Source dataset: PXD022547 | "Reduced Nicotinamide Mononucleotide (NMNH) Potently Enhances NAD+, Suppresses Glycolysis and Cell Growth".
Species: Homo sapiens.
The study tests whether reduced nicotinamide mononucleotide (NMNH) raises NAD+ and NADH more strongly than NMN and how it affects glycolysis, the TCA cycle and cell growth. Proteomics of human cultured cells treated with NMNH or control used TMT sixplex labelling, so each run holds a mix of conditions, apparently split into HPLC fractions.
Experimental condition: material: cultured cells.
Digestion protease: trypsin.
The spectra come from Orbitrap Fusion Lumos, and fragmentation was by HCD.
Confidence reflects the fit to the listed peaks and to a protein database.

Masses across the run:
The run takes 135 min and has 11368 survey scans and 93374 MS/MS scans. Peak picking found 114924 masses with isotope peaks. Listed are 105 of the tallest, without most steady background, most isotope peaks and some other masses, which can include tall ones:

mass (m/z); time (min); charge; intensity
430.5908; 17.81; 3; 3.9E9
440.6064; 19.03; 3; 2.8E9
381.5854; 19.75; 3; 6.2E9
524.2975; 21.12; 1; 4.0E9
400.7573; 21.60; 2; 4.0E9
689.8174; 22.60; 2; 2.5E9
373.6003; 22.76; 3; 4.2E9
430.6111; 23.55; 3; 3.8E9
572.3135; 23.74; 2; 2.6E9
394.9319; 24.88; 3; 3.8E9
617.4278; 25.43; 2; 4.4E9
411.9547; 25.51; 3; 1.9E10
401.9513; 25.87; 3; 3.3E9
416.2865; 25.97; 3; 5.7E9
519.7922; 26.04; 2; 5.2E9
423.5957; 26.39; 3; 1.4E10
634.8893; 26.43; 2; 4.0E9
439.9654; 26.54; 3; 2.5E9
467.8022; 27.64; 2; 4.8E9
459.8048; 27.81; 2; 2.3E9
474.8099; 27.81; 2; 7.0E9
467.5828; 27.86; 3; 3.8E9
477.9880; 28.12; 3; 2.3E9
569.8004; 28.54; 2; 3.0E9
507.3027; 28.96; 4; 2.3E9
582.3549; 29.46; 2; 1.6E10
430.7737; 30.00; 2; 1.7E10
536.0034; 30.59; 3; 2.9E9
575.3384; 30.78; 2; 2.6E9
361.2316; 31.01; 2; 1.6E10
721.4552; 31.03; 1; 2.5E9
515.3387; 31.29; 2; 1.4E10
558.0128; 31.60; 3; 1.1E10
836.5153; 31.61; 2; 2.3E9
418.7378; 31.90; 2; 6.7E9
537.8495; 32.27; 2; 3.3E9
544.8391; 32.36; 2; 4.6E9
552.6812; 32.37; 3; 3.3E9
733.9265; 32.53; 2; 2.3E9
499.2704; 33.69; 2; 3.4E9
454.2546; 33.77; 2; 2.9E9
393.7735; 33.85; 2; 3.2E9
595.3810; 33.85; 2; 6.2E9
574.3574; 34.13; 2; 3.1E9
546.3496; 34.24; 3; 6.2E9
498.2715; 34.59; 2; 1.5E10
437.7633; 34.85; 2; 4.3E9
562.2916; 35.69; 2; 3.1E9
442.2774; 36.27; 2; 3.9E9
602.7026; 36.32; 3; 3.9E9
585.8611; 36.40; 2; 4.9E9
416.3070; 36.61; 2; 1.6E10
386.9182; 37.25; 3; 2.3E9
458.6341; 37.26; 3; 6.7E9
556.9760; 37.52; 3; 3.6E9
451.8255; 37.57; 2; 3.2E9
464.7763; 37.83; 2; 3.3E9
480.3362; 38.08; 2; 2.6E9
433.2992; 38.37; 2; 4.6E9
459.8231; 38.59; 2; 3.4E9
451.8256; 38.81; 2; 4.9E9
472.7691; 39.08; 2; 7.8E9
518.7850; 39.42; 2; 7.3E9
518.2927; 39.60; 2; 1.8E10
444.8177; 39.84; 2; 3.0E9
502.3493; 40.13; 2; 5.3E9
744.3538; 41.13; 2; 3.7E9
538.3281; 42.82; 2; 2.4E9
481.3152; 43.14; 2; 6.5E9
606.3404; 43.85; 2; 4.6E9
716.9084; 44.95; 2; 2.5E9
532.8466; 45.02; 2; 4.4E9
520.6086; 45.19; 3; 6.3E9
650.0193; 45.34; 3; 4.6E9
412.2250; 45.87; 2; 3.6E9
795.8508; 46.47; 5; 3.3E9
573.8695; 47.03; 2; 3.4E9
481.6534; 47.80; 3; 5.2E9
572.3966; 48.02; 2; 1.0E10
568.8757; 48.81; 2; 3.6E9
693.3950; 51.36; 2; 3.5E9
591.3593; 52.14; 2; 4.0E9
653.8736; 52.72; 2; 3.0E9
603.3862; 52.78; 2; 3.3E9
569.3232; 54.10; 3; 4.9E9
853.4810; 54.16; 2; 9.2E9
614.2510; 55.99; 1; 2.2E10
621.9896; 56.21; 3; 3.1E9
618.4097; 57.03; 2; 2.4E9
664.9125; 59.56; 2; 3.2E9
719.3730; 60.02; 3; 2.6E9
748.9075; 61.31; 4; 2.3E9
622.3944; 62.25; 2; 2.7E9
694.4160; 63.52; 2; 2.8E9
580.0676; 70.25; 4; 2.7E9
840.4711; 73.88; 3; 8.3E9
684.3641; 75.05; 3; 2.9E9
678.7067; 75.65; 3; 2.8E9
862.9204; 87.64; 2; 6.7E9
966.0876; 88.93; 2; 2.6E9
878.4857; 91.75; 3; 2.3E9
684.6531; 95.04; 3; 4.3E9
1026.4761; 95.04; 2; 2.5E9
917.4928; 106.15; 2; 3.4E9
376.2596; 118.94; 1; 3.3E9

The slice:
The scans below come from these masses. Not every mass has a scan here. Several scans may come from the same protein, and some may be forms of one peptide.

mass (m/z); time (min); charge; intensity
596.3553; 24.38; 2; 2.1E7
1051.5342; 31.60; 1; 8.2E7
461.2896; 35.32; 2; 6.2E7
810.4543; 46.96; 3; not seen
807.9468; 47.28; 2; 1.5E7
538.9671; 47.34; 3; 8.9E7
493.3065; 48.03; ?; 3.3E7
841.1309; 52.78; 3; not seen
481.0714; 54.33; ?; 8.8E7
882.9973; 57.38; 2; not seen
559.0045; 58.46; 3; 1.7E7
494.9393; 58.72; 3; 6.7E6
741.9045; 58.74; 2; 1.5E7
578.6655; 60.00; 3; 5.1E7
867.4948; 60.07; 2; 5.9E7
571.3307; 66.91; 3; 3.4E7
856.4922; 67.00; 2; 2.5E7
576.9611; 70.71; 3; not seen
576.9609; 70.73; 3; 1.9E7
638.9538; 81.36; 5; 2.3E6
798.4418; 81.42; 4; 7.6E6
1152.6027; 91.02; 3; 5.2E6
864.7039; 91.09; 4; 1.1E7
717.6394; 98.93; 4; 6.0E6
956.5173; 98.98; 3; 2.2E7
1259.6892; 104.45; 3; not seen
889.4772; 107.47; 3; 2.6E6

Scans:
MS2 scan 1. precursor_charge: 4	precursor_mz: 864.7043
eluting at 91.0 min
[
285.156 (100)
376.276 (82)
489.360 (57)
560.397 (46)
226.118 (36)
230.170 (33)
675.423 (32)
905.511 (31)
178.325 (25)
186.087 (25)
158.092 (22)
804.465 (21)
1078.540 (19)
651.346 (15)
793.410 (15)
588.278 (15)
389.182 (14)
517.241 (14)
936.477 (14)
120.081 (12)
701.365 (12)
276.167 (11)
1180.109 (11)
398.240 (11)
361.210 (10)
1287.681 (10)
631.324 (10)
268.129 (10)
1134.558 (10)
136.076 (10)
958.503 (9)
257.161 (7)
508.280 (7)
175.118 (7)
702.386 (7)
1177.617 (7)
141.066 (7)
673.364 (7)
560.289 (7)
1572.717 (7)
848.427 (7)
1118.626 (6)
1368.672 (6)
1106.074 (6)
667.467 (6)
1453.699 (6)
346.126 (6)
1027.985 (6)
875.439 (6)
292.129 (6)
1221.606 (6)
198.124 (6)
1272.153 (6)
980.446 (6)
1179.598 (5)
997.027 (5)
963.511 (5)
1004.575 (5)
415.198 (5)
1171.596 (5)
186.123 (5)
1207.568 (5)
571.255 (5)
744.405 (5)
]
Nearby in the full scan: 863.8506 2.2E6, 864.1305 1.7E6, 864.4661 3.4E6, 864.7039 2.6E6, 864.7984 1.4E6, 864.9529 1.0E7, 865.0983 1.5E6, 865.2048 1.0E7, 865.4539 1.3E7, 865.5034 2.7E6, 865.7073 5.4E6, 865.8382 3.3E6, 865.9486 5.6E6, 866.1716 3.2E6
Ion assignments: 376.276 (y1), 489.360 (y2), 560.397 (y3), 675.423 (y4), 804.465 (y5), 905.511 (y6), 1004.575 (y7), 1118.626 (y8), 997.027 (y13^2), 1106.074 (y15^2), 1179.598 (y16^2), 186.087 (b2), 285.156 (b3), 398.240 (b4), 268.129 (b3-NH3), 158.092 (a2), 257.161 (a3), 198.124 (int. PQ-CO), 226.118 (int. PQ), 292.129 (int. QY), 346.126 (int. TED), 389.182 (int. PQY), 517.241 (int. PQYQ), 588.278 (int. PQYQA), 701.365 (int. PQYQAL), 120.081 (imm. F), 136.076 (imm. Y), 230.170 (cleaved tag), 1180.109 (y16^2 13C)
Candidate: NAVIPQYQALFSMDK[+229.1629]C[+57.0215]ELNVTEDALK[+229.1629], probability 0.99
Source protein: ATP-dependent clpX-like chaperone, mitochondrial (CLPX, O76031)

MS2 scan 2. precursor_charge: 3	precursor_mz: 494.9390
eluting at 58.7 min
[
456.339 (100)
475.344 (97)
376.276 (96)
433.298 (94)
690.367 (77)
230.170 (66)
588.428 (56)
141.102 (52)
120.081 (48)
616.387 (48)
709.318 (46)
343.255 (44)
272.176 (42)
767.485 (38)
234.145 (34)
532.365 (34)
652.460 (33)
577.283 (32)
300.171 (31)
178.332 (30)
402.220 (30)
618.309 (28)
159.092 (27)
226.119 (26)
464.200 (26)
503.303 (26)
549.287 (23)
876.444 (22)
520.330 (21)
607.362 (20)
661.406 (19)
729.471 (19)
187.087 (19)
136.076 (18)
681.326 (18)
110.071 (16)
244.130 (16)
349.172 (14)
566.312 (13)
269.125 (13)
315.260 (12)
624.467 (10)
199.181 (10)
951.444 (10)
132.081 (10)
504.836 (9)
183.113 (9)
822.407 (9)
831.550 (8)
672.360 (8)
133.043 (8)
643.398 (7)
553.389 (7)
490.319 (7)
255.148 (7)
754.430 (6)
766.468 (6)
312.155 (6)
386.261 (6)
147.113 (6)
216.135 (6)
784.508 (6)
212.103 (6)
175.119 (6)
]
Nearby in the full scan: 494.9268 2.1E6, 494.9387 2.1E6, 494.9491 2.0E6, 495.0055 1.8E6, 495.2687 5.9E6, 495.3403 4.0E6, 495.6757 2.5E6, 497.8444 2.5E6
Ion assignments: 376.276 (y1), 433.298 (y2), 532.365 (y3), 661.406 (y4), 402.220 (b2), 549.287 (b3), 709.318 (b4), 822.407 (b5), 951.444 (b6), 643.398 (y4-H2O), 681.326 (a4), 120.081 (imm. F), 133.043 (imm. C(cam)), 230.170 (cleaved tag)
Candidate: [+229.1629]-GDFC[+57.0215]IEVGK[+229.1629], probability 0.99
Source protein: Nucleoside diphosphate kinase 3 (NME3, Q13232)

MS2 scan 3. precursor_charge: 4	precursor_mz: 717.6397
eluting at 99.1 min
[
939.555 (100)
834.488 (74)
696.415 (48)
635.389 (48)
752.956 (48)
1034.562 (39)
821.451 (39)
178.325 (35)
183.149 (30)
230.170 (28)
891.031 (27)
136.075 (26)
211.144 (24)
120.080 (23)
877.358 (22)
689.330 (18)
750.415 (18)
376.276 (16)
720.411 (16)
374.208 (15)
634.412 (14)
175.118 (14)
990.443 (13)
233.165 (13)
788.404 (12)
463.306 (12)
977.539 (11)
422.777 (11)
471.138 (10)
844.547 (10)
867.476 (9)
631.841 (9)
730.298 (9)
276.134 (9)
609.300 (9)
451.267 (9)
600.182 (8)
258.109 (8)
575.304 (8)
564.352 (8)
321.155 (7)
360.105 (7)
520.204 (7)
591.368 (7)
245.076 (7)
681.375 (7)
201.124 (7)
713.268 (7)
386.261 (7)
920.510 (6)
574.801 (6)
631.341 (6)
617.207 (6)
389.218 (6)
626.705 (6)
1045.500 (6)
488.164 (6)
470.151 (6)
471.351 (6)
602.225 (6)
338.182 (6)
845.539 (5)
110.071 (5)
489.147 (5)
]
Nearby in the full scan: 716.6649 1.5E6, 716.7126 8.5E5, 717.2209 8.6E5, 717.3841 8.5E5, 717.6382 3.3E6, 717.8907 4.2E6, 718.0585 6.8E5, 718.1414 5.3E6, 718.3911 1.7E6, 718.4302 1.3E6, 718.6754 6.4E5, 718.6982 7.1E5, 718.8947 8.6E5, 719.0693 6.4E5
Ion assignments: 175.118 (y1), 338.182 (y2), 451.267 (y3), 564.352 (y4), 635.389 (y5), 750.415 (y6), 821.451 (y7), 977.539 (y9), 1034.562 (y10), 696.415 (y11^2), 752.956 (y12^2), 834.488 (y13^2), 891.031 (y14^2), 939.555 (y15^2), 626.705 (y15^3), 389.218 (b3), 877.358 (b7), 990.443 (b8), 321.155 (y2-NH3), 730.298 (b6-H2O), 233.165 (a2), 183.149 (int. IP-CO), 211.144 (int. IP), 245.076 (int. ED), 258.109 (int. QE), 276.134 (int. FQ), 360.105 (int. EDD), 374.208 (int. PLY), 471.351 (int. LK[+229.1629]), 488.164 (int. QEDD), 489.147 (int. EDDE), 520.204 (int. FQED), 634.412 (int. YLK[+229.1629]), 844.547 (int. PLYLK[+229.1629]), 120.080 (imm. F), 136.075 (imm. Y), 230.170 (cleaved tag)
Candidate: LFQEDDEIPLYLK[+229.1629]GGVADALLYR, probability 0.99
Source protein: Cytochrome c oxidase subunit 7A2, mitochondrial (COX7A2, P14406)

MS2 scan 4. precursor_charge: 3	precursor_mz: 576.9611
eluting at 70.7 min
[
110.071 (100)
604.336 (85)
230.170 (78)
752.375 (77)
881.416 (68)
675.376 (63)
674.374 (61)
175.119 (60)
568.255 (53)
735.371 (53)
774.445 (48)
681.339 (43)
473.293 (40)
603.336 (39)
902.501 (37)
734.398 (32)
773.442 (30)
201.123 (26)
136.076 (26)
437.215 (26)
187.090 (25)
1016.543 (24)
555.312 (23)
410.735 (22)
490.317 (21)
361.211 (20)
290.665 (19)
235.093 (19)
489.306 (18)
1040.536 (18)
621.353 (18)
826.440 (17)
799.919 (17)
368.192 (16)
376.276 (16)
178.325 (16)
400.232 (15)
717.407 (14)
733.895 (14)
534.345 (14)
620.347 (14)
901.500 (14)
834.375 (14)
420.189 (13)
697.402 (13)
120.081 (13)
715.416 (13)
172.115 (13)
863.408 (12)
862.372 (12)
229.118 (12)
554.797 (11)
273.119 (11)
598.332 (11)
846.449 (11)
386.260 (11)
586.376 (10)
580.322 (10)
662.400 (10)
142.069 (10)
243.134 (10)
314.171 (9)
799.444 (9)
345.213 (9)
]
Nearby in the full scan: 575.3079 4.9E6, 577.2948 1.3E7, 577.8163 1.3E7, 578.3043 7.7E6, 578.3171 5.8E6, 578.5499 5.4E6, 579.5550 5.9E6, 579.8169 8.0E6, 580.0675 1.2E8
Ion assignments: 175.119 (y1), 437.215 (y3), 568.255 (y4), 681.339 (y5), 752.375 (y6), 881.416 (y7), 733.895 (y10^2), 620.347 (b3), 735.371 (b4), 368.192 (b4^2), 273.119 (y2-NH3), 420.189 (y3-NH3), 863.408 (y7-H2O), 235.093 (a2), 314.171 (int. LEA), 586.376 (int. K[+229.1629]DL), 604.336 (int. MK[+229.1629]D), 715.416 (int. K[+229.1629]DLE), 120.081 (imm. F), 230.170 (cleaved tag)
Candidate: MMK[+229.1629]DLEALMFDR, probability 0.99
Source protein: Phosphoglucomutase-1 (PGM1, P36871)

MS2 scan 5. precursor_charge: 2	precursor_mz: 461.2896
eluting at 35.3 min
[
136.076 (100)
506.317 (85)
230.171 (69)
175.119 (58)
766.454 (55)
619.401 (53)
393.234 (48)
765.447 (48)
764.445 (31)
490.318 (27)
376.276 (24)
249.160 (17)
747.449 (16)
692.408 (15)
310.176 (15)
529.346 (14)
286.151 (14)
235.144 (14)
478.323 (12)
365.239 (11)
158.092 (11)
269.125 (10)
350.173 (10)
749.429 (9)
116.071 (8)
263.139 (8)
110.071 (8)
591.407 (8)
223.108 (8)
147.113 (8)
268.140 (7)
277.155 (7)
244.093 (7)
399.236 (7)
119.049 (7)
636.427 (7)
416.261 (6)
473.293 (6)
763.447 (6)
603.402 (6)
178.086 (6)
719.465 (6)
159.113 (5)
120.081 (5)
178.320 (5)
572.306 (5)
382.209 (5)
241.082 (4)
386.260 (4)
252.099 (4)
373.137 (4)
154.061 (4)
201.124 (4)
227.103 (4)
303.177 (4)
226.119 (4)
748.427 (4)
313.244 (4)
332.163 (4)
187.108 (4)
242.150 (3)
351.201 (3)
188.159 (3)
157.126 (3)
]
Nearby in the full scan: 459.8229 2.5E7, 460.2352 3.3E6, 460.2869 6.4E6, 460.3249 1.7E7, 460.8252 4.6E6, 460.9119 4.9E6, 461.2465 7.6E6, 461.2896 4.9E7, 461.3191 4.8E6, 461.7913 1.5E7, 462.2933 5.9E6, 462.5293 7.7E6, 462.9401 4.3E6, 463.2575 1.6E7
Ion assignments: no assignments
Candidate: not identified

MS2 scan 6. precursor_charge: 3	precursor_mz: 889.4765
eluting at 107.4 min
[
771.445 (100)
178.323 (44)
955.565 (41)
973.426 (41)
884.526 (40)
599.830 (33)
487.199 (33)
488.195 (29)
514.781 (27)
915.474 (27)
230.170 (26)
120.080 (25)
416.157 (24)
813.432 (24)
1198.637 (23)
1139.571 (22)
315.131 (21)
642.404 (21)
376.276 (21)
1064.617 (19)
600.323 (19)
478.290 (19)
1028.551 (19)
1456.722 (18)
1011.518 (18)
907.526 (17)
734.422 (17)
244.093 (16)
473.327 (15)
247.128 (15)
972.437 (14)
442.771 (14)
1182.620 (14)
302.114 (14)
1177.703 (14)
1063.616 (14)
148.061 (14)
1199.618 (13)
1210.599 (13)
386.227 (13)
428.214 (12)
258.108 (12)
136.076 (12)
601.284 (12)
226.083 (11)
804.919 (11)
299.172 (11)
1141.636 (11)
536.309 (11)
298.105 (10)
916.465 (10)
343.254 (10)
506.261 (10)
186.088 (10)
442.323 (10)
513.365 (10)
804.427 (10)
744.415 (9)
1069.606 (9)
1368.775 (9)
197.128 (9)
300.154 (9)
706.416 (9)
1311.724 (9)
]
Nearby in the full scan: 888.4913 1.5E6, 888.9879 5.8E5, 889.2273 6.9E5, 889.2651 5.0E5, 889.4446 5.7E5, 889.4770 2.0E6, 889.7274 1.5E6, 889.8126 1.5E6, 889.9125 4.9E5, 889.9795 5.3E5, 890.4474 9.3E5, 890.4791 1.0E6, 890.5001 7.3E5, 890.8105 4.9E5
Ion assignments: 973.426 (y8), 744.415 (b5), 915.474 (b7), 1028.551 (b8), 1141.636 (b9), 1368.775 (b11), 1011.518 (b8-NH3), 230.170 (cleaved tag)
Candidate: [+229.1629]-ADTNLGNILLNVLIPPN[+0.9840]MPC[+57.0215]TR, probability 0.40
Source protein: Nuclear pore complex protein Nup50 (NUP50, Q9UKX7), if the peptide is right

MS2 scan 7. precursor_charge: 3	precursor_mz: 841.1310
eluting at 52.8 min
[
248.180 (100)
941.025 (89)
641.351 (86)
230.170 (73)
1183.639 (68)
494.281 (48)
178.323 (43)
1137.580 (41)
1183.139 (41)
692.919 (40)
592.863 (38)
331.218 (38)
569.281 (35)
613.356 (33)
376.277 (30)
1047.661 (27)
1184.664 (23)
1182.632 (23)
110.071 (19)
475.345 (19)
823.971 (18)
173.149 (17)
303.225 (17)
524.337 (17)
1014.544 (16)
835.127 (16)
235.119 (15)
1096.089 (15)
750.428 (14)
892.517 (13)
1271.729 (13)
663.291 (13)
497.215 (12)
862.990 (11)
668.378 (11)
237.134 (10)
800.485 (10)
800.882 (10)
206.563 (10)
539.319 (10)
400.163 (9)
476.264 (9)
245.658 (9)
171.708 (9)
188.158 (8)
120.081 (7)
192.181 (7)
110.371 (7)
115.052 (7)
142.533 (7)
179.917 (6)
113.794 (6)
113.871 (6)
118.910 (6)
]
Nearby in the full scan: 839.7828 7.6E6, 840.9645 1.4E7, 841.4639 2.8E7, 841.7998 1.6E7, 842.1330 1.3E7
Ion assignments: no assignments
Candidate: not identified

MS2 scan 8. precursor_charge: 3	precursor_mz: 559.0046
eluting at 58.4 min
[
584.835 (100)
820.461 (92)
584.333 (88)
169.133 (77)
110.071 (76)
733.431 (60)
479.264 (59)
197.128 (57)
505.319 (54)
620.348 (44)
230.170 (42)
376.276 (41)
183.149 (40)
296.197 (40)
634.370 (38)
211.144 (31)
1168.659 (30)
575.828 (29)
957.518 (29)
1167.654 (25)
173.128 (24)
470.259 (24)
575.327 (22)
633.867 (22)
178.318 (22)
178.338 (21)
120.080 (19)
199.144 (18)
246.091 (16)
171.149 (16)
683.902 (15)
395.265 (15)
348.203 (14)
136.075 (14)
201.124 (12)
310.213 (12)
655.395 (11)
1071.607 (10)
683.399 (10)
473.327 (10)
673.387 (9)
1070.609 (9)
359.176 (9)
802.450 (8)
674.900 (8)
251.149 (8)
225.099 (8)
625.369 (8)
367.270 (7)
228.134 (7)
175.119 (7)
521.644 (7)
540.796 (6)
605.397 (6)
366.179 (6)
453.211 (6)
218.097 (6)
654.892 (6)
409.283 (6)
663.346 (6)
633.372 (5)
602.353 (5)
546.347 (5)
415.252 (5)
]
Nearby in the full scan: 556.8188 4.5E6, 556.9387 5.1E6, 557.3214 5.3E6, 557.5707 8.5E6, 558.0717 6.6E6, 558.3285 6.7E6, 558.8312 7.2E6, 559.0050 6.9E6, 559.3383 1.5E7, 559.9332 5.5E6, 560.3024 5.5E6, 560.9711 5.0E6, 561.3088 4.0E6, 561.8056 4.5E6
Ion assignments: 376.276 (y1), 505.319 (y2), 620.348 (y3), 733.431 (y4), 820.461 (y5), 957.518 (y6), 479.264 (y6^2), 1070.609 (y7), 1167.654 (y8), 584.333 (y8^2), 633.867 (y9^2), 683.399 (y10^2), 211.144 (b2), 310.213 (b3), 409.283 (b4), 605.397 (b6), 802.450 (y5-H2O), 470.259 (y6-H2O^2), 575.327 (y8-H2O^2), 183.149 (a2), 169.133 (int. PV-CO), 171.149 (int. VV-CO), 173.128 (int. SL-CO), 197.128 (int. PV), 199.144 (int. VV), 201.124 (int. SL), 225.099 (int. HS), 251.149 (int. LH), 296.197 (int. PVV), 348.203 (int. PLH), 395.265 (int. PVVV), 453.211 (int. HSLD), 663.346 (int. PLHSLD), 110.071 (imm. H), 230.170 (cleaved tag), 575.828 (y8-H2O^2 13C), 584.835 (y8^2 13C), 683.902 (y10^2 13C), 1071.607 (y7 13C), 1168.659 (y8 13C)
Candidate: LPVVVPLHSLDEK[+229.1629], probability 0.99
Source protein: ATP-dependent clpX-like chaperone, mitochondrial (CLPX, O76031)

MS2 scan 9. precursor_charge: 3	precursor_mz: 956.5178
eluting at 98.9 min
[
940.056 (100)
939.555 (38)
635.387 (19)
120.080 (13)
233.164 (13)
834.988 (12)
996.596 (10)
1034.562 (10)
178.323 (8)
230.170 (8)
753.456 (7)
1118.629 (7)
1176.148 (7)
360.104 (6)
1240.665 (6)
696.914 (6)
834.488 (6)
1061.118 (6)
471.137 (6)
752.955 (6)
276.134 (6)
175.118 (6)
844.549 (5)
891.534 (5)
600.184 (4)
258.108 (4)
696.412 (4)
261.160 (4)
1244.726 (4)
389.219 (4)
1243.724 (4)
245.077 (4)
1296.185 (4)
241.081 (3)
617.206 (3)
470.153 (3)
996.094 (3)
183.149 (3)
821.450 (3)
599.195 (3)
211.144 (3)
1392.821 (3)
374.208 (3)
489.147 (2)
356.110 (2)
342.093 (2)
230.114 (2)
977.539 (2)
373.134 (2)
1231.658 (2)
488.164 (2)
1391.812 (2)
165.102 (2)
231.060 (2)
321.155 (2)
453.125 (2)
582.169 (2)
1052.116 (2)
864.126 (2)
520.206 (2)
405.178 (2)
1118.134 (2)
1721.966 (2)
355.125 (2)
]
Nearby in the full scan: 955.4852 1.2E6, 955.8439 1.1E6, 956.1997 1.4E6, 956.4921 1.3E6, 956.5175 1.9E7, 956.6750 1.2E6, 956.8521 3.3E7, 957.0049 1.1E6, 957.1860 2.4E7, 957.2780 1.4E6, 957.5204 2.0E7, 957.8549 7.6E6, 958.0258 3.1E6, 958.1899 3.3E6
The same neutral mass as scan 3, at another charge and at about the same time. The peaks in common include that scan's y5, y7, y9, y10, y11^2, y12^2, y13^2 and y15^2.
Ion assignments: 175.118 (y1), 635.387 (y5), 821.450 (y7), 977.539 (y9), 1034.562 (y10), 1391.812 (y11), 696.412 (y11^2), 752.955 (y12^2), 834.488 (y13^2), 939.555 (y15^2), 996.094 (y16^2), 1118.134 (y18^2), 261.160 (b2), 389.219 (b3), 321.155 (y2-NH3), 1231.658 (y20-NH3^2), 233.164 (a2), 258.108 (int. ADA), 342.093 (int. EDD-H2O), 355.125 (int. QED-H2O), 360.104 (int. EDD), 373.134 (int. QED), 374.208 (int. PLY), 405.178 (int. FQE), 488.164 (int. QEDD), 489.147 (int. EDDE), 520.206 (int. FQED), 844.549 (int. PLYLK[+229.1629]), 120.080 (imm. F), 230.170 (cleaved tag), 696.914 (y11^2 13C), 753.456 (y12^2 13C), 834.988 (y13^2 13C), 1392.821 (y11 13C)
Candidate: LFQEDDEIPLYLK[+229.1629]GGVADALLYR, probability 0.99
Source protein: Cytochrome c oxidase subunit 7A2, mitochondrial (COX7A2, P14406)

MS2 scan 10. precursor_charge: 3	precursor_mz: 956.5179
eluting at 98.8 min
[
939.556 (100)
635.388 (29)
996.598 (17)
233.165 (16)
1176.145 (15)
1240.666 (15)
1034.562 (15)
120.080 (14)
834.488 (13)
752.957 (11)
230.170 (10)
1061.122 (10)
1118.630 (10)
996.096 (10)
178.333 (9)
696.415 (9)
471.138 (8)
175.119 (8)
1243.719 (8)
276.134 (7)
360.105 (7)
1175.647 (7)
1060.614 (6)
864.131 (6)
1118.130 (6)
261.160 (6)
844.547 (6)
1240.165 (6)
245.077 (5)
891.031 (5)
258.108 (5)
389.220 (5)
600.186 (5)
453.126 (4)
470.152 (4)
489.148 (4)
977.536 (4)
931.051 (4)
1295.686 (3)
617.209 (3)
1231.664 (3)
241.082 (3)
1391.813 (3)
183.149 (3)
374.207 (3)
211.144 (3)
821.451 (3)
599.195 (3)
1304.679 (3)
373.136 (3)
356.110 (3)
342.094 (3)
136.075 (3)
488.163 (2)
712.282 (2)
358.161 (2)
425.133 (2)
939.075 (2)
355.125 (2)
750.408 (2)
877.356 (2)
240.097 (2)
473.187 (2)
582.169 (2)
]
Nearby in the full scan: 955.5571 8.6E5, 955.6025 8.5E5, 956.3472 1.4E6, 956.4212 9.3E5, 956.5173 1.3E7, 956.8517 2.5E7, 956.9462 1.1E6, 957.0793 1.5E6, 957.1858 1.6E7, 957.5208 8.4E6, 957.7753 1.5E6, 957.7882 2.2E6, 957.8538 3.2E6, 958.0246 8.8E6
Same precursor as scan 9 and at about the same time. The peaks in common include scan 9's y10, y11, y11^2, y12^2, y13^2, y15^2, y16^2 and y18^2.
Ion assignments: 175.119 (y1), 635.388 (y5), 750.408 (y6), 821.451 (y7), 977.536 (y9), 1034.562 (y10), 1391.813 (y11), 696.415 (y11^2), 752.957 (y12^2), 834.488 (y13^2), 891.031 (y14^2), 939.556 (y15^2), 996.096 (y16^2), 1060.614 (y17^2), 1118.130 (y18^2), 1175.647 (y19^2), 1240.165 (y20^2), 261.160 (b2), 389.220 (b3), 877.356 (b7), 931.051 (y15-NH3^2), 1231.664 (y20-NH3^2), 1295.686 (y21-NH3^2), 233.165 (a2), 183.149 (int. IP-CO), 211.144 (int. IP), 240.097 (int. QE-H2O), 245.077 (int. ED), 258.108 (int. QE), 276.134 (int. FQ), 342.094 (int. EDD-H2O), 355.125 (int. QED-H2O), 358.161 (int. DEI), 360.105 (int. EDD), 373.136 (int. QED), 374.207 (int. PLY), 473.187 (int. DDEI), 488.163 (int. QEDD), 489.148 (int. EDDE), 844.547 (int. PLYLK[+229.1629]), 120.080 (imm. F), 136.075 (imm. Y), 230.170 (cleaved tag), 996.598 (y16^2 13C), 1061.122 (y17^2 13C), 1118.630 (y18^2 13C), 1176.145 (y19^2 13C), 1240.666 (y20^2 13C)
Candidate: LFQEDDEIPLYLK[+229.1629]GGVADALLYR, probability 0.99
Source protein: Cytochrome c oxidase subunit 7A2, mitochondrial (COX7A2, P14406)

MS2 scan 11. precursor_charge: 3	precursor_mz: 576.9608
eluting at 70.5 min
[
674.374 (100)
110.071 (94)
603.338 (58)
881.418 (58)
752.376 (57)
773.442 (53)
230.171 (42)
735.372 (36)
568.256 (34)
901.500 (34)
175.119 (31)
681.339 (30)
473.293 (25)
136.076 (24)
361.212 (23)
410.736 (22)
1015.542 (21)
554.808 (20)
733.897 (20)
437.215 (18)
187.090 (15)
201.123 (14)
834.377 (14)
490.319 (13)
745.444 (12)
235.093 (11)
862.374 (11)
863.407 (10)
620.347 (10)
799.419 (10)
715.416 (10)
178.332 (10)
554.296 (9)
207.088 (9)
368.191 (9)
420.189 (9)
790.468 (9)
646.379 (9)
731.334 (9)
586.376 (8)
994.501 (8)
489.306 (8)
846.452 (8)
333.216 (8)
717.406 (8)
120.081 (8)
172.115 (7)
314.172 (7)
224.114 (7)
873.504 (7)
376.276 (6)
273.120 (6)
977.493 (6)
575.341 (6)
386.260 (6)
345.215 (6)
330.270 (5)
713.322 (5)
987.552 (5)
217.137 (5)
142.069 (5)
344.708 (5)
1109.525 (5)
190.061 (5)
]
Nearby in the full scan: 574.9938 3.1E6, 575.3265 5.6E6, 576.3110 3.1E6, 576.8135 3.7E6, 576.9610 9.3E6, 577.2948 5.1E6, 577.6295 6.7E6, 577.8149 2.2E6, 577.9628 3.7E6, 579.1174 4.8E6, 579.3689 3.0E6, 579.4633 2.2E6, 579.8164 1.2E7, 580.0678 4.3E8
Same precursor as scan 4 and at about the same time. Shared peaks include scan 4's b4^2, y1, y3, y4, y5, y6, y7 and y10^2.
Ion assignments: 175.119 (y1), 437.215 (y3), 568.256 (y4), 681.339 (y5), 752.376 (y6), 881.418 (y7), 994.501 (y8), 1109.525 (y9), 733.897 (y10^2), 799.419 (y11^2), 620.347 (b3), 735.372 (b4), 368.191 (b4^2), 977.493 (b6), 273.120 (y2-NH3), 420.189 (y3-NH3), 863.407 (y7-H2O), 235.093 (a2), 314.172 (int. LEA), 586.376 (int. K[+229.1629]DL), 715.416 (int. K[+229.1629]DLE), 120.081 (imm. F), 230.171 (cleaved tag)
Candidate: MMK[+229.1629]DLEALMFDR, probability 0.99
Source protein: Phosphoglucomutase-1 (PGM1, P36871)

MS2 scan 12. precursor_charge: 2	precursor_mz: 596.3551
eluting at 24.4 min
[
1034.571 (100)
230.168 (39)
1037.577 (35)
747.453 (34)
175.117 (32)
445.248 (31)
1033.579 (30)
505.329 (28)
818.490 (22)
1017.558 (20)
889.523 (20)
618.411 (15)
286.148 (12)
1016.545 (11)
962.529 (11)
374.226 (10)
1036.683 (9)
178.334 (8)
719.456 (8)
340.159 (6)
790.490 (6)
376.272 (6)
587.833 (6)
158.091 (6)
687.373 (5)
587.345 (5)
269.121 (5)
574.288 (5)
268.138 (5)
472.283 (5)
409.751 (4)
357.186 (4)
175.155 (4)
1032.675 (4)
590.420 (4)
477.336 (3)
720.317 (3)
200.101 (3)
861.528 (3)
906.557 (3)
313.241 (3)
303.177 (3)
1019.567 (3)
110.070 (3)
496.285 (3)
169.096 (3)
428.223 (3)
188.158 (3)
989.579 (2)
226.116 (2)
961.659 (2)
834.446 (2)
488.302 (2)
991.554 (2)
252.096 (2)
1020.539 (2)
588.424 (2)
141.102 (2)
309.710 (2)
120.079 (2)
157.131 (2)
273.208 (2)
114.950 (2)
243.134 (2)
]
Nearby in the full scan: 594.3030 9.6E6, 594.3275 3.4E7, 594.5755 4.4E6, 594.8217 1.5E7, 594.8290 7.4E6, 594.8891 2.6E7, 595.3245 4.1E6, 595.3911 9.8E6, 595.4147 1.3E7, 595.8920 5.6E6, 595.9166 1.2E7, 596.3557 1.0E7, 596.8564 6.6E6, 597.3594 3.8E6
Ion assignments: 175.117 (y1), 303.177 (y2), 445.248 (y4), 574.288 (y5), 687.373 (y6), 834.446 (y7), 505.329 (b2), 618.411 (b3), 747.453 (b4), 374.226 (b4^2), 818.490 (b5), 409.751 (b5^2), 889.523 (b6), 158.091 (y1-NH3), 286.148 (y2-NH3), 357.186 (y3-NH3), 428.223 (y4-NH3), 488.302 (b2-NH3), 477.336 (a2), 590.420 (a3), 719.456 (a4), 790.490 (a5), 861.528 (a6), 587.345 (p-H2O^2), 587.833 (p-NH3^2), 120.079 (imm. F), 230.168 (cleaved tag)
Candidate: K[+229.1629]FIEAAQR, probability 0.60 / [+229.1629]-KFIEAAQR, probability 0.35
Same sequence; the site is what is uncertain.
Source protein: COP9 signalosome complex subunit 4 (COPS4, Q9BT78)

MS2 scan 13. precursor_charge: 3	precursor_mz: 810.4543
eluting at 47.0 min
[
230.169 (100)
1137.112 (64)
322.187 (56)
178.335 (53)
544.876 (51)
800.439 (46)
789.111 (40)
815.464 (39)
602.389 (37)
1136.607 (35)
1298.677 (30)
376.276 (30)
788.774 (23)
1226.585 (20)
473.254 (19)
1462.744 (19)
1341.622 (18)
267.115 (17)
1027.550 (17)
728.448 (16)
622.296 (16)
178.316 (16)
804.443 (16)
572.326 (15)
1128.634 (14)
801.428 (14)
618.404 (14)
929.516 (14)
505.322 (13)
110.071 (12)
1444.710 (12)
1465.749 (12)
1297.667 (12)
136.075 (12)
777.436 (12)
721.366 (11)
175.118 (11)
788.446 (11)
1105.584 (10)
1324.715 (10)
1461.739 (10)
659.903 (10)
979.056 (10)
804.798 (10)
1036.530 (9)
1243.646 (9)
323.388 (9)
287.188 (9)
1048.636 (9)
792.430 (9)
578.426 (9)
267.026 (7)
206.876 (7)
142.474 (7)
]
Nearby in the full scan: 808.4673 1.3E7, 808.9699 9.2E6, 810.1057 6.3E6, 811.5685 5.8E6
Ion assignments: 376.276 (y1), 505.322 (y2), 618.404 (y3), 544.876 (y5^2), 602.389 (y6^2), 659.903 (y7^2), 815.464 (y10^2), 929.516 (y12^2), 979.056 (y13^2), 287.188 (b1), 473.254 (b3), 572.326 (b4), 800.439 (b6), 1226.585 (b10), 1341.622 (b11), 1027.550 (b15^2), 804.443 (p-H2O^3), 110.071 (imm. H), 230.169 (cleaved tag)
Candidate: [+229.1629]-GGEVLDSSHDDIK[+229.1629]LEK[+229.1629], probability 0.99
Source protein: ATP-dependent clpX-like chaperone, mitochondrial (CLPX, O76031)

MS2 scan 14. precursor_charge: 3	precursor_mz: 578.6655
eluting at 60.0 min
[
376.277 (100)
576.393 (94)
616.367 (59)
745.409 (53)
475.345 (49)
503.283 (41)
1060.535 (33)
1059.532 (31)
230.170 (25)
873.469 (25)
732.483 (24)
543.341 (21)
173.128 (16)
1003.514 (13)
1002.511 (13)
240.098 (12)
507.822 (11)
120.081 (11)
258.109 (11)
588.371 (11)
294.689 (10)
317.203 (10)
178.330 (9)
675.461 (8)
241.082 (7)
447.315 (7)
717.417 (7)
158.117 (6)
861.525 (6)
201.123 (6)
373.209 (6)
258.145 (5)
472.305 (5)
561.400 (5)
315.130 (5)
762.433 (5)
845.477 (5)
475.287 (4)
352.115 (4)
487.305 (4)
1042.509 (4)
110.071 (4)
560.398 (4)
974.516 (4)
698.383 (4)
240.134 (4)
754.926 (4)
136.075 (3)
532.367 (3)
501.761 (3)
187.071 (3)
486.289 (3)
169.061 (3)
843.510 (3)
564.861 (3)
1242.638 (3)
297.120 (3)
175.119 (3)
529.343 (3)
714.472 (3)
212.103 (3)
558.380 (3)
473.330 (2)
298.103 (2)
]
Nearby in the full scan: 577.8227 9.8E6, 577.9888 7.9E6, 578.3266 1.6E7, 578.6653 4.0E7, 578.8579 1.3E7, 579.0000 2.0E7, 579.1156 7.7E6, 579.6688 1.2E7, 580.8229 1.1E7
Ion assignments: 376.277 (y1), 475.345 (y2), 576.393 (y3), 675.461 (y4), 732.483 (y5), 861.525 (y6), 317.203 (b1), 503.283 (b2), 616.367 (b3), 745.409 (b4), 873.469 (b5), 1002.511 (b6), 1059.532 (b7), 558.380 (y3-H2O), 714.472 (y5-H2O), 843.510 (y6-H2O), 486.289 (y7-H2O^2), 1042.509 (b7-NH3), 475.287 (a2), 588.371 (a3), 717.417 (a4), 845.477 (a5), 974.516 (a6), 169.061 (int. EG-H2O), 173.128 (int. VT-CO), 187.071 (int. EG), 201.123 (int. VT), 240.098 (int. EQ-H2O), 240.134 (int. GVT-H2O), 258.109 (int. EQ), 258.145 (int. GVT), 297.120 (int. QEG-H2O), 315.130 (int. QEG), 230.170 (cleaved tag), 1003.514 (b6 13C), 1060.535 (b7 13C)
Candidate: [+229.1629]-SWIEQEGVTVK[+229.1629], probability 0.99
Source protein: Annexin A8 (ANXA8, P13928)

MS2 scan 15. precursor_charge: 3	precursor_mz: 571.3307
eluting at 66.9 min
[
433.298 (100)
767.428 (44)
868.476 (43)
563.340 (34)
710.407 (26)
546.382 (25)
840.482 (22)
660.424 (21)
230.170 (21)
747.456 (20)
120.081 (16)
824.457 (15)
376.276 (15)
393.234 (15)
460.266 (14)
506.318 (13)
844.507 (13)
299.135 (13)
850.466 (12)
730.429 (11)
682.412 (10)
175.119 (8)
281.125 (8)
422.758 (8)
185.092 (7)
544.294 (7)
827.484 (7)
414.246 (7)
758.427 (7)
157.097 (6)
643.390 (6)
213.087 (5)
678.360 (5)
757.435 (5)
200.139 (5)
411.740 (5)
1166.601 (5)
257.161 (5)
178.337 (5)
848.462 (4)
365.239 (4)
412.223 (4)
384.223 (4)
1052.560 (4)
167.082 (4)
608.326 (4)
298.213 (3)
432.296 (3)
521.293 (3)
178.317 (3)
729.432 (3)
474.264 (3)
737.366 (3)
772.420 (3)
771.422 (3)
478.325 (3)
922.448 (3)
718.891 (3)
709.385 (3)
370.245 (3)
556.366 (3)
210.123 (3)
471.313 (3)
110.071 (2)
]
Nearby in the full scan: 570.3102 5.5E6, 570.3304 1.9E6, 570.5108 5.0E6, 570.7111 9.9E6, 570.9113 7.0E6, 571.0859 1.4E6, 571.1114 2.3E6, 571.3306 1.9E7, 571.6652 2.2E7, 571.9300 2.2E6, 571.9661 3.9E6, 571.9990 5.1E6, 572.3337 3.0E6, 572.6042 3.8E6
Ion assignments: 376.276 (y1), 433.298 (y2), 546.382 (y3), 660.424 (y4), 747.456 (y5), 844.507 (y6), 422.758 (y6^2), 393.234 (b1), 506.318 (b2), 563.340 (b3), 710.407 (b4), 767.428 (b5), 868.476 (b6), 1052.560 (b8), 1166.601 (b9), 730.429 (y5-NH3), 827.484 (y6-NH3), 414.246 (y6-NH3^2), 850.466 (b6-H2O), 365.239 (a1), 478.325 (a2), 682.412 (a4), 840.482 (a6), 157.097 (int. PS-CO), 167.082 (int. PS-H2O), 185.092 (int. PS), 281.125 (int. PSN-H2O), 299.135 (int. PSN), 120.081 (imm. F), 230.170 (cleaved tag)
Candidate: [+229.1629]-YLGFGTPSNLGK[+229.1629], probability 0.99
Source protein: ATP-dependent clpX-like chaperone, mitochondrial (CLPX, O76031)
Likely co-fragmented peptide: [+229.1629]-GSFSEQGINEFLR (3+), giving 175.119 (y1), 521.293 (b3), 608.326 (b4), 678.360 (y5), 737.366 (b5), 848.462 (y7), 922.448 (b7)

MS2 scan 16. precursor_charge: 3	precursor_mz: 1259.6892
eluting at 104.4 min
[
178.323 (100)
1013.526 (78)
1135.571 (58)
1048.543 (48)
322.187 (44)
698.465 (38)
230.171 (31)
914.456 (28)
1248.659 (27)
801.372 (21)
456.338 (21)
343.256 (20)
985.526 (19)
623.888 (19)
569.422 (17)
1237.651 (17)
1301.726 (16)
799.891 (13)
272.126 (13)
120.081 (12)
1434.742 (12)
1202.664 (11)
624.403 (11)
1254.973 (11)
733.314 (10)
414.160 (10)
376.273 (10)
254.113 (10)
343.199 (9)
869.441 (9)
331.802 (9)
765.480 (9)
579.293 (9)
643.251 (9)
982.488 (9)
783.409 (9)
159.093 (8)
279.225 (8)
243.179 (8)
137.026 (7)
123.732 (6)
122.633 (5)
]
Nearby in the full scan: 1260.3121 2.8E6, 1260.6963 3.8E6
Ion assignments: 376.273 (y1), 623.888 (y7^2), 1237.651 (y18^2), 343.256 (b1), 456.338 (b2), 569.422 (b3), 698.465 (b4), 1202.664 (b8), 1301.726 (b9), 1434.742 (b21-H2O^2), 414.160 (int. PNSD), 120.081 (imm. F), 230.171 (cleaved tag)
Candidate: [+229.1629]-LLLEPMFEVPNSDIVC[+57.0215]VEVDK[+229.1629]EVVEGK[+229.1629] via the M+2 peak, probability 0.90
Source protein: ATP-dependent clpX-like chaperone, mitochondrial (CLPX, O76031)

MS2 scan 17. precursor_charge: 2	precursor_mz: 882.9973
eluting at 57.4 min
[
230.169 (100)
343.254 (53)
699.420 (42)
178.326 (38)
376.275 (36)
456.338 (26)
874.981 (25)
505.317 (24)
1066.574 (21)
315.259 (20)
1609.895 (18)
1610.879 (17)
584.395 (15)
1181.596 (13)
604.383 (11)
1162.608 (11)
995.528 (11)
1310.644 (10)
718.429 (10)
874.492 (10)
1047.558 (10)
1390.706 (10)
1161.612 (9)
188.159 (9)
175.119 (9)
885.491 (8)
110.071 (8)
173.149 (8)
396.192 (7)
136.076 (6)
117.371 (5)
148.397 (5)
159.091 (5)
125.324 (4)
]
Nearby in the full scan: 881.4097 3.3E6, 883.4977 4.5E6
Ion assignments: 376.275 (y1), 505.317 (y2), 604.383 (y3), 718.429 (y4), 995.528 (y6), 1066.574 (y7), 1181.596 (y8), 343.254 (b1), 456.338 (b2), 584.395 (b3), 699.420 (b4), 1047.558 (b7), 1161.612 (b8), 315.259 (a1), 874.492 (p-NH3^2), 136.076 (imm. Y), 230.169 (cleaved tag), 1162.608 (b8 13C)
Candidate: [+229.1629]-LLQDANYNVEK[+229.1629], probability 0.99
Source protein: ATP-dependent clpX-like chaperone, mitochondrial (CLPX, O76031)

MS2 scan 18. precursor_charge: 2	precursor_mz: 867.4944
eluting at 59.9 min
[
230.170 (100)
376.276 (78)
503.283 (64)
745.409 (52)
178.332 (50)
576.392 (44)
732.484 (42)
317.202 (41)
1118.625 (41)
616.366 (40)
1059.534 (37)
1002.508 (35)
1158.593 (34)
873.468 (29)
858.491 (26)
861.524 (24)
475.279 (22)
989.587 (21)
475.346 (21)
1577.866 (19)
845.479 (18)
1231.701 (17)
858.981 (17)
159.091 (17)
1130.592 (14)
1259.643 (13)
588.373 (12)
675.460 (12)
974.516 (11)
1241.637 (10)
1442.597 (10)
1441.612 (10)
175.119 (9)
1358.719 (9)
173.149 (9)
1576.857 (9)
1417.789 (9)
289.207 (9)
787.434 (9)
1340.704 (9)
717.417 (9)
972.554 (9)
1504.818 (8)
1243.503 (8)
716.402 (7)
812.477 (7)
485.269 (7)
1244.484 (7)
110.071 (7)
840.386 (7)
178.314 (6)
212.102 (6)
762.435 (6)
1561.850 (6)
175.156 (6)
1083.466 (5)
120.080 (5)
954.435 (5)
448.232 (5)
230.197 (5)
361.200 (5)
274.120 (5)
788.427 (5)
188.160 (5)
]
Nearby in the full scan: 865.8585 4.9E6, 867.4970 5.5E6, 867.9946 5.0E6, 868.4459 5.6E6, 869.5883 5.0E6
Same neutral mass as scan 14, in a different charge state and at about the same time. Recurring here: scan 14's b6, b7, y1, y2, y3, y4, y5 and y6.
Ion assignments: 376.276 (y1), 475.346 (y2), 576.392 (y3), 675.460 (y4), 732.484 (y5), 861.524 (y6), 989.587 (y7), 1118.625 (y8), 1231.701 (y9), 1417.789 (y10), 317.202 (b1), 503.283 (b2), 616.366 (b3), 745.409 (b4), 873.468 (b5), 1002.508 (b6), 1059.534 (b7), 1158.593 (b8), 1259.643 (b9), 1358.719 (b10), 972.554 (y7-NH3), 485.269 (b2-H2O), 1241.637 (b9-H2O), 1340.704 (b10-H2O), 289.207 (a1), 588.373 (a3), 717.417 (a4), 974.516 (a6), 858.491 (p-H2O^2), 858.981 (p-NH3^2), 159.091 (imm. W), 230.170 (cleaved tag)
Candidate: [+229.1629]-SWIEQEGVTVK[+229.1629], probability 0.99
Source protein: Annexin A8 (ANXA8, P13928)

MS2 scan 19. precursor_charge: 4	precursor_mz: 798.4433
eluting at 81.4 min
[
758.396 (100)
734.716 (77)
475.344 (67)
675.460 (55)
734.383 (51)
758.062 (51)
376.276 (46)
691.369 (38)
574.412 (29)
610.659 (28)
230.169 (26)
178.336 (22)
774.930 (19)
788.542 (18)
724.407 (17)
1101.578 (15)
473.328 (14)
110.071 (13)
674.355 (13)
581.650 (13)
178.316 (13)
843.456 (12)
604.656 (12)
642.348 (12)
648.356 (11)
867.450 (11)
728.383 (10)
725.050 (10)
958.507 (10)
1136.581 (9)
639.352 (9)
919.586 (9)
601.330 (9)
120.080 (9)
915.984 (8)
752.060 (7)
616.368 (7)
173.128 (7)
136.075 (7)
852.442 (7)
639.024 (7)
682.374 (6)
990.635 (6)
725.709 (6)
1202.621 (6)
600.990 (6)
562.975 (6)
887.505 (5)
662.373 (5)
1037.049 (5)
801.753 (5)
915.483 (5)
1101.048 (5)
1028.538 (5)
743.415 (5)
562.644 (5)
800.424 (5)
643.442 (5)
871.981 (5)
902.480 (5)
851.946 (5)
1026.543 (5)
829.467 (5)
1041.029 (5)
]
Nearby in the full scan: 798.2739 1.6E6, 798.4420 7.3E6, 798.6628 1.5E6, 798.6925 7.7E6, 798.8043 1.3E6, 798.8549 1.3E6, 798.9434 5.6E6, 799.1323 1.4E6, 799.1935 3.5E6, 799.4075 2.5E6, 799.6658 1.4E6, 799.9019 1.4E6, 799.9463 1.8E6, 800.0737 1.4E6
Ion assignments: 376.276 (y1), 475.344 (y2), 574.412 (y3), 675.460 (y4), 788.542 (y5), 919.586 (y6), 674.355 (b4), 616.368 (b7^2), 724.407 (b9^2), 774.930 (b10^2), 843.456 (b11^2), 562.644 (b11^3), 581.650 (b12^3), 915.483 (b13^2), 610.659 (b13^3), 648.356 (b14^3), 691.369 (b15^3), 734.383 (b16^3), 1136.581 (b17^2), 758.062 (b17^3), 110.071 (imm. H), 230.169 (cleaved tag), 562.975 (b11^3 13C), 734.716 (b16^3 13C), 758.396 (b17^3 13C), 915.984 (b13^2 13C)
Candidate: [+229.1629]-SIEDSIK[+229.1629]SETHGSLEEAMLTVVK[+229.1629], probability 0.99
Source protein: Annexin A8 (ANXA8, P13928) (or a close relative)

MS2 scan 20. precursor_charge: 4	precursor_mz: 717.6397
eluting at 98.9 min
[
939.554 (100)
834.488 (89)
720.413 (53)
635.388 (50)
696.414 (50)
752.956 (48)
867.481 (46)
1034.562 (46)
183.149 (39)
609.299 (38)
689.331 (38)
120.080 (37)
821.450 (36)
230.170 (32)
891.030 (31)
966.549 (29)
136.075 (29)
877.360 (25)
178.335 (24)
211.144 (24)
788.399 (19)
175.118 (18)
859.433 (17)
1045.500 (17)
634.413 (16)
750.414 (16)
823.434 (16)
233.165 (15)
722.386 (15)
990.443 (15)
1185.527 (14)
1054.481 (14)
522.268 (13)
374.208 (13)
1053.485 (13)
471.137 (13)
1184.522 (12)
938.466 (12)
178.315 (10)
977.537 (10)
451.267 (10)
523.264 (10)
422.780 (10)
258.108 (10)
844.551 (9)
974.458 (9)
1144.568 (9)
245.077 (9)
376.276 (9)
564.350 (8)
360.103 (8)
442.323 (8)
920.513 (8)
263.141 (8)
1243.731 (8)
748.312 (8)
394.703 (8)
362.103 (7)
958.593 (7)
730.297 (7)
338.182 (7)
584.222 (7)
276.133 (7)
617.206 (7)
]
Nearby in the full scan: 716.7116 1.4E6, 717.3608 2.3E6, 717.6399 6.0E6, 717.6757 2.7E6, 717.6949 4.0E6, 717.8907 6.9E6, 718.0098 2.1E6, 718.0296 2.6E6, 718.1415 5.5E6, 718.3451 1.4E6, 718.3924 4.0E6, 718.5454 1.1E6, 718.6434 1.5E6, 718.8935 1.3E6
Same precursor as scan 3 and at about the same time. The peaks in common include scan 3's y7, y9, y10, y11^2, y12^2, y13^2, y14^2 and y15^2.
Ion assignments: 175.118 (y1), 338.182 (y2), 451.267 (y3), 564.350 (y4), 635.388 (y5), 750.414 (y6), 821.450 (y7), 920.513 (y8), 977.537 (y9), 1034.562 (y10), 696.414 (y11^2), 752.956 (y12^2), 834.488 (y13^2), 891.030 (y14^2), 939.554 (y15^2), 748.312 (b6), 877.360 (b7), 990.443 (b8), 730.297 (b6-H2O), 233.165 (a2), 183.149 (int. IP-CO), 211.144 (int. IP), 245.077 (int. ED), 258.108 (int. QE), 276.133 (int. FQ), 360.103 (int. EDD), 374.208 (int. PLY), 634.413 (int. YLK[+229.1629]), 844.551 (int. PLYLK[+229.1629]), 120.080 (imm. F), 136.075 (imm. Y), 230.170 (cleaved tag)
Candidate: LFQEDDEIPLYLK[+229.1629]GGVADALLYR, probability 0.99
Source protein: Cytochrome c oxidase subunit 7A2, mitochondrial (COX7A2, P14406)

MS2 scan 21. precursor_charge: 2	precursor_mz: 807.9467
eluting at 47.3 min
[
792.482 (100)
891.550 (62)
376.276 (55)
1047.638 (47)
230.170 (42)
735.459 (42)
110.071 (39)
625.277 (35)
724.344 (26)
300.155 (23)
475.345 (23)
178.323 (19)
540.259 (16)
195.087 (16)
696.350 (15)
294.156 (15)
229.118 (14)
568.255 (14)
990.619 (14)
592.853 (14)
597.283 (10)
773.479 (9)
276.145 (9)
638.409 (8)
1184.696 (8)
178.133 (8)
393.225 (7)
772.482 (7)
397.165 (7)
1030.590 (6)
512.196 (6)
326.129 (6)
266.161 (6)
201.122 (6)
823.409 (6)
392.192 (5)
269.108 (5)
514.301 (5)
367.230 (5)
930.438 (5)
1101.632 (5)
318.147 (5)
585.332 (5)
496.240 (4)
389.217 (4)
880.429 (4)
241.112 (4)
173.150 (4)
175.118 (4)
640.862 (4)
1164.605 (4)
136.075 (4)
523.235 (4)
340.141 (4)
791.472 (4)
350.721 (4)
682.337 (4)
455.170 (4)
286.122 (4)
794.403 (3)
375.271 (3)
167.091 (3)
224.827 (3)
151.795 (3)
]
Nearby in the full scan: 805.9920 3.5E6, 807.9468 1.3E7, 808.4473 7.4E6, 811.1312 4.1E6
Ion assignments: 376.276 (y1), 475.345 (y2), 638.409 (y3), 735.459 (y4), 792.482 (y5), 891.550 (y6), 990.619 (y7), 1047.638 (y8), 1184.696 (y9), 592.853 (y9^2), 229.118 (b2), 300.155 (b3), 568.255 (b5), 625.277 (b6), 724.344 (b7), 823.409 (b8), 880.429 (b9), 201.122 (a2), 540.259 (a5), 597.283 (a6), 696.350 (a7), 167.091 (int. HG-CO), 195.087 (int. HG), 241.112 (int. MH-CO), 269.108 (int. MH), 294.156 (int. HGV), 318.147 (int. GPY), 326.129 (int. MHG), 340.141 (int. AMH), 393.225 (int. HGVV), 397.165 (int. AMHG), 455.170 (int. DAMH), 110.071 (imm. H), 136.075 (imm. Y), 230.170 (cleaved tag)
Candidate: IDAMHGVVGPYVK[+229.1629], probability 0.99
Source protein: Phosphoglucomutase-1 (PGM1, P36871)

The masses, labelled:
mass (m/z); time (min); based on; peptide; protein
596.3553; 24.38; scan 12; K[+229.1629]FIEAAQR (site uncertain); COPS4
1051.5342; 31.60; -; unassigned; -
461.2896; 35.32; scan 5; unassigned; -
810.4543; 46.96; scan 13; [+229.1629]-GGEVLDSSHDDIK[+229.1629]LEK[+229.1629]; CLPX
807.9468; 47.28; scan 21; IDAMHGVVGPYVK[+229.1629]; PGM1
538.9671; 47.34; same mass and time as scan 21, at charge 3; IDAMHGVVGPYVK[+229.1629]; PGM1
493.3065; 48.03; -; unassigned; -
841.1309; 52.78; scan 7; unassigned; -
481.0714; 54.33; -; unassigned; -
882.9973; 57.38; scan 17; [+229.1629]-LLQDANYNVEK[+229.1629]; CLPX
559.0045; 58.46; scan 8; LPVVVPLHSLDEK[+229.1629]; CLPX
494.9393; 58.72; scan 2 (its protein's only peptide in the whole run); [+229.1629]-GDFC[+57.0215]IEVGK[+229.1629]; NME3 (rests on one peptide)
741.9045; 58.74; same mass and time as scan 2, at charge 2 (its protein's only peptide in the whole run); [+229.1629]-GDFC[+57.0215]IEVGK[+229.1629]; NME3 (rests on one peptide)
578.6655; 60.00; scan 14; [+229.1629]-SWIEQEGVTVK[+229.1629]; ANXA8
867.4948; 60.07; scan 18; [+229.1629]-SWIEQEGVTVK[+229.1629]; ANXA8
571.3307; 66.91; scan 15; [+229.1629]-YLGFGTPSNLGK[+229.1629]; CLPX
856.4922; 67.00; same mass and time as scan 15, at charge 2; [+229.1629]-YLGFGTPSNLGK[+229.1629]; CLPX
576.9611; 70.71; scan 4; MMK[+229.1629]DLEALMFDR; PGM1
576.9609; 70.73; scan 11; MMK[+229.1629]DLEALMFDR; PGM1
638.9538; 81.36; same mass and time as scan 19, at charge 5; [+229.1629]-SIEDSIK[+229.1629]SETHGSLEEAMLTVVK[+229.1629]; ANXA8 (or a close relative)
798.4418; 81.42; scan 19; [+229.1629]-SIEDSIK[+229.1629]SETHGSLEEAMLTVVK[+229.1629]; ANXA8 (or a close relative)
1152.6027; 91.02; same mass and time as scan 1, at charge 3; NAVIPQYQALFSMDK[+229.1629]C[+57.0215]ELNVTEDALK[+229.1629]; CLPX
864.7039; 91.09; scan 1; NAVIPQYQALFSMDK[+229.1629]C[+57.0215]ELNVTEDALK[+229.1629]; CLPX
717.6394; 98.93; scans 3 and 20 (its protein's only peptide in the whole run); LFQEDDEIPLYLK[+229.1629]GGVADALLYR; COX7A2 (rests on one peptide)
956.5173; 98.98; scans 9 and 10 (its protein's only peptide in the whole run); LFQEDDEIPLYLK[+229.1629]GGVADALLYR; COX7A2 (rests on one peptide)
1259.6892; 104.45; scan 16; [+229.1629]-LLLEPMFEVPNSDIVC[+57.0215]VEVDK[+229.1629]EVVEGK[+229.1629] via the M+2 peak; CLPX
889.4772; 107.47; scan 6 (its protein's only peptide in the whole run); [+229.1629]-ADTNLGNILLNVLIPPN[+0.9840]MPC[+57.0215]TR (only a guess); NUP50, if the peptide is right (rests on one peptide)

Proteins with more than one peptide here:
- Scans 1, 8, 13, 15, 16 and 17: 6 peptides of ATP-dependent clpX-like chaperone, mitochondrial (CLPX, O76031). These scans cover residues 271-286, 339-349, 438-449, 500-512, 523-548 and 571-597 of its 633 residues.
- Scans 4, 11 and 21: 2 peptides of Phosphoglucomutase-1 (PGM1, P36871). These scans cover residues 222-234 and 441-452 of its 562 residues.
- Scans 14, 18 and 19: 2 peptides of Annexin A8 (ANXA8, P13928). These scans cover residues 6-16 and 227-249 of its 327 residues. 1 of the peptides could also come from a close relative.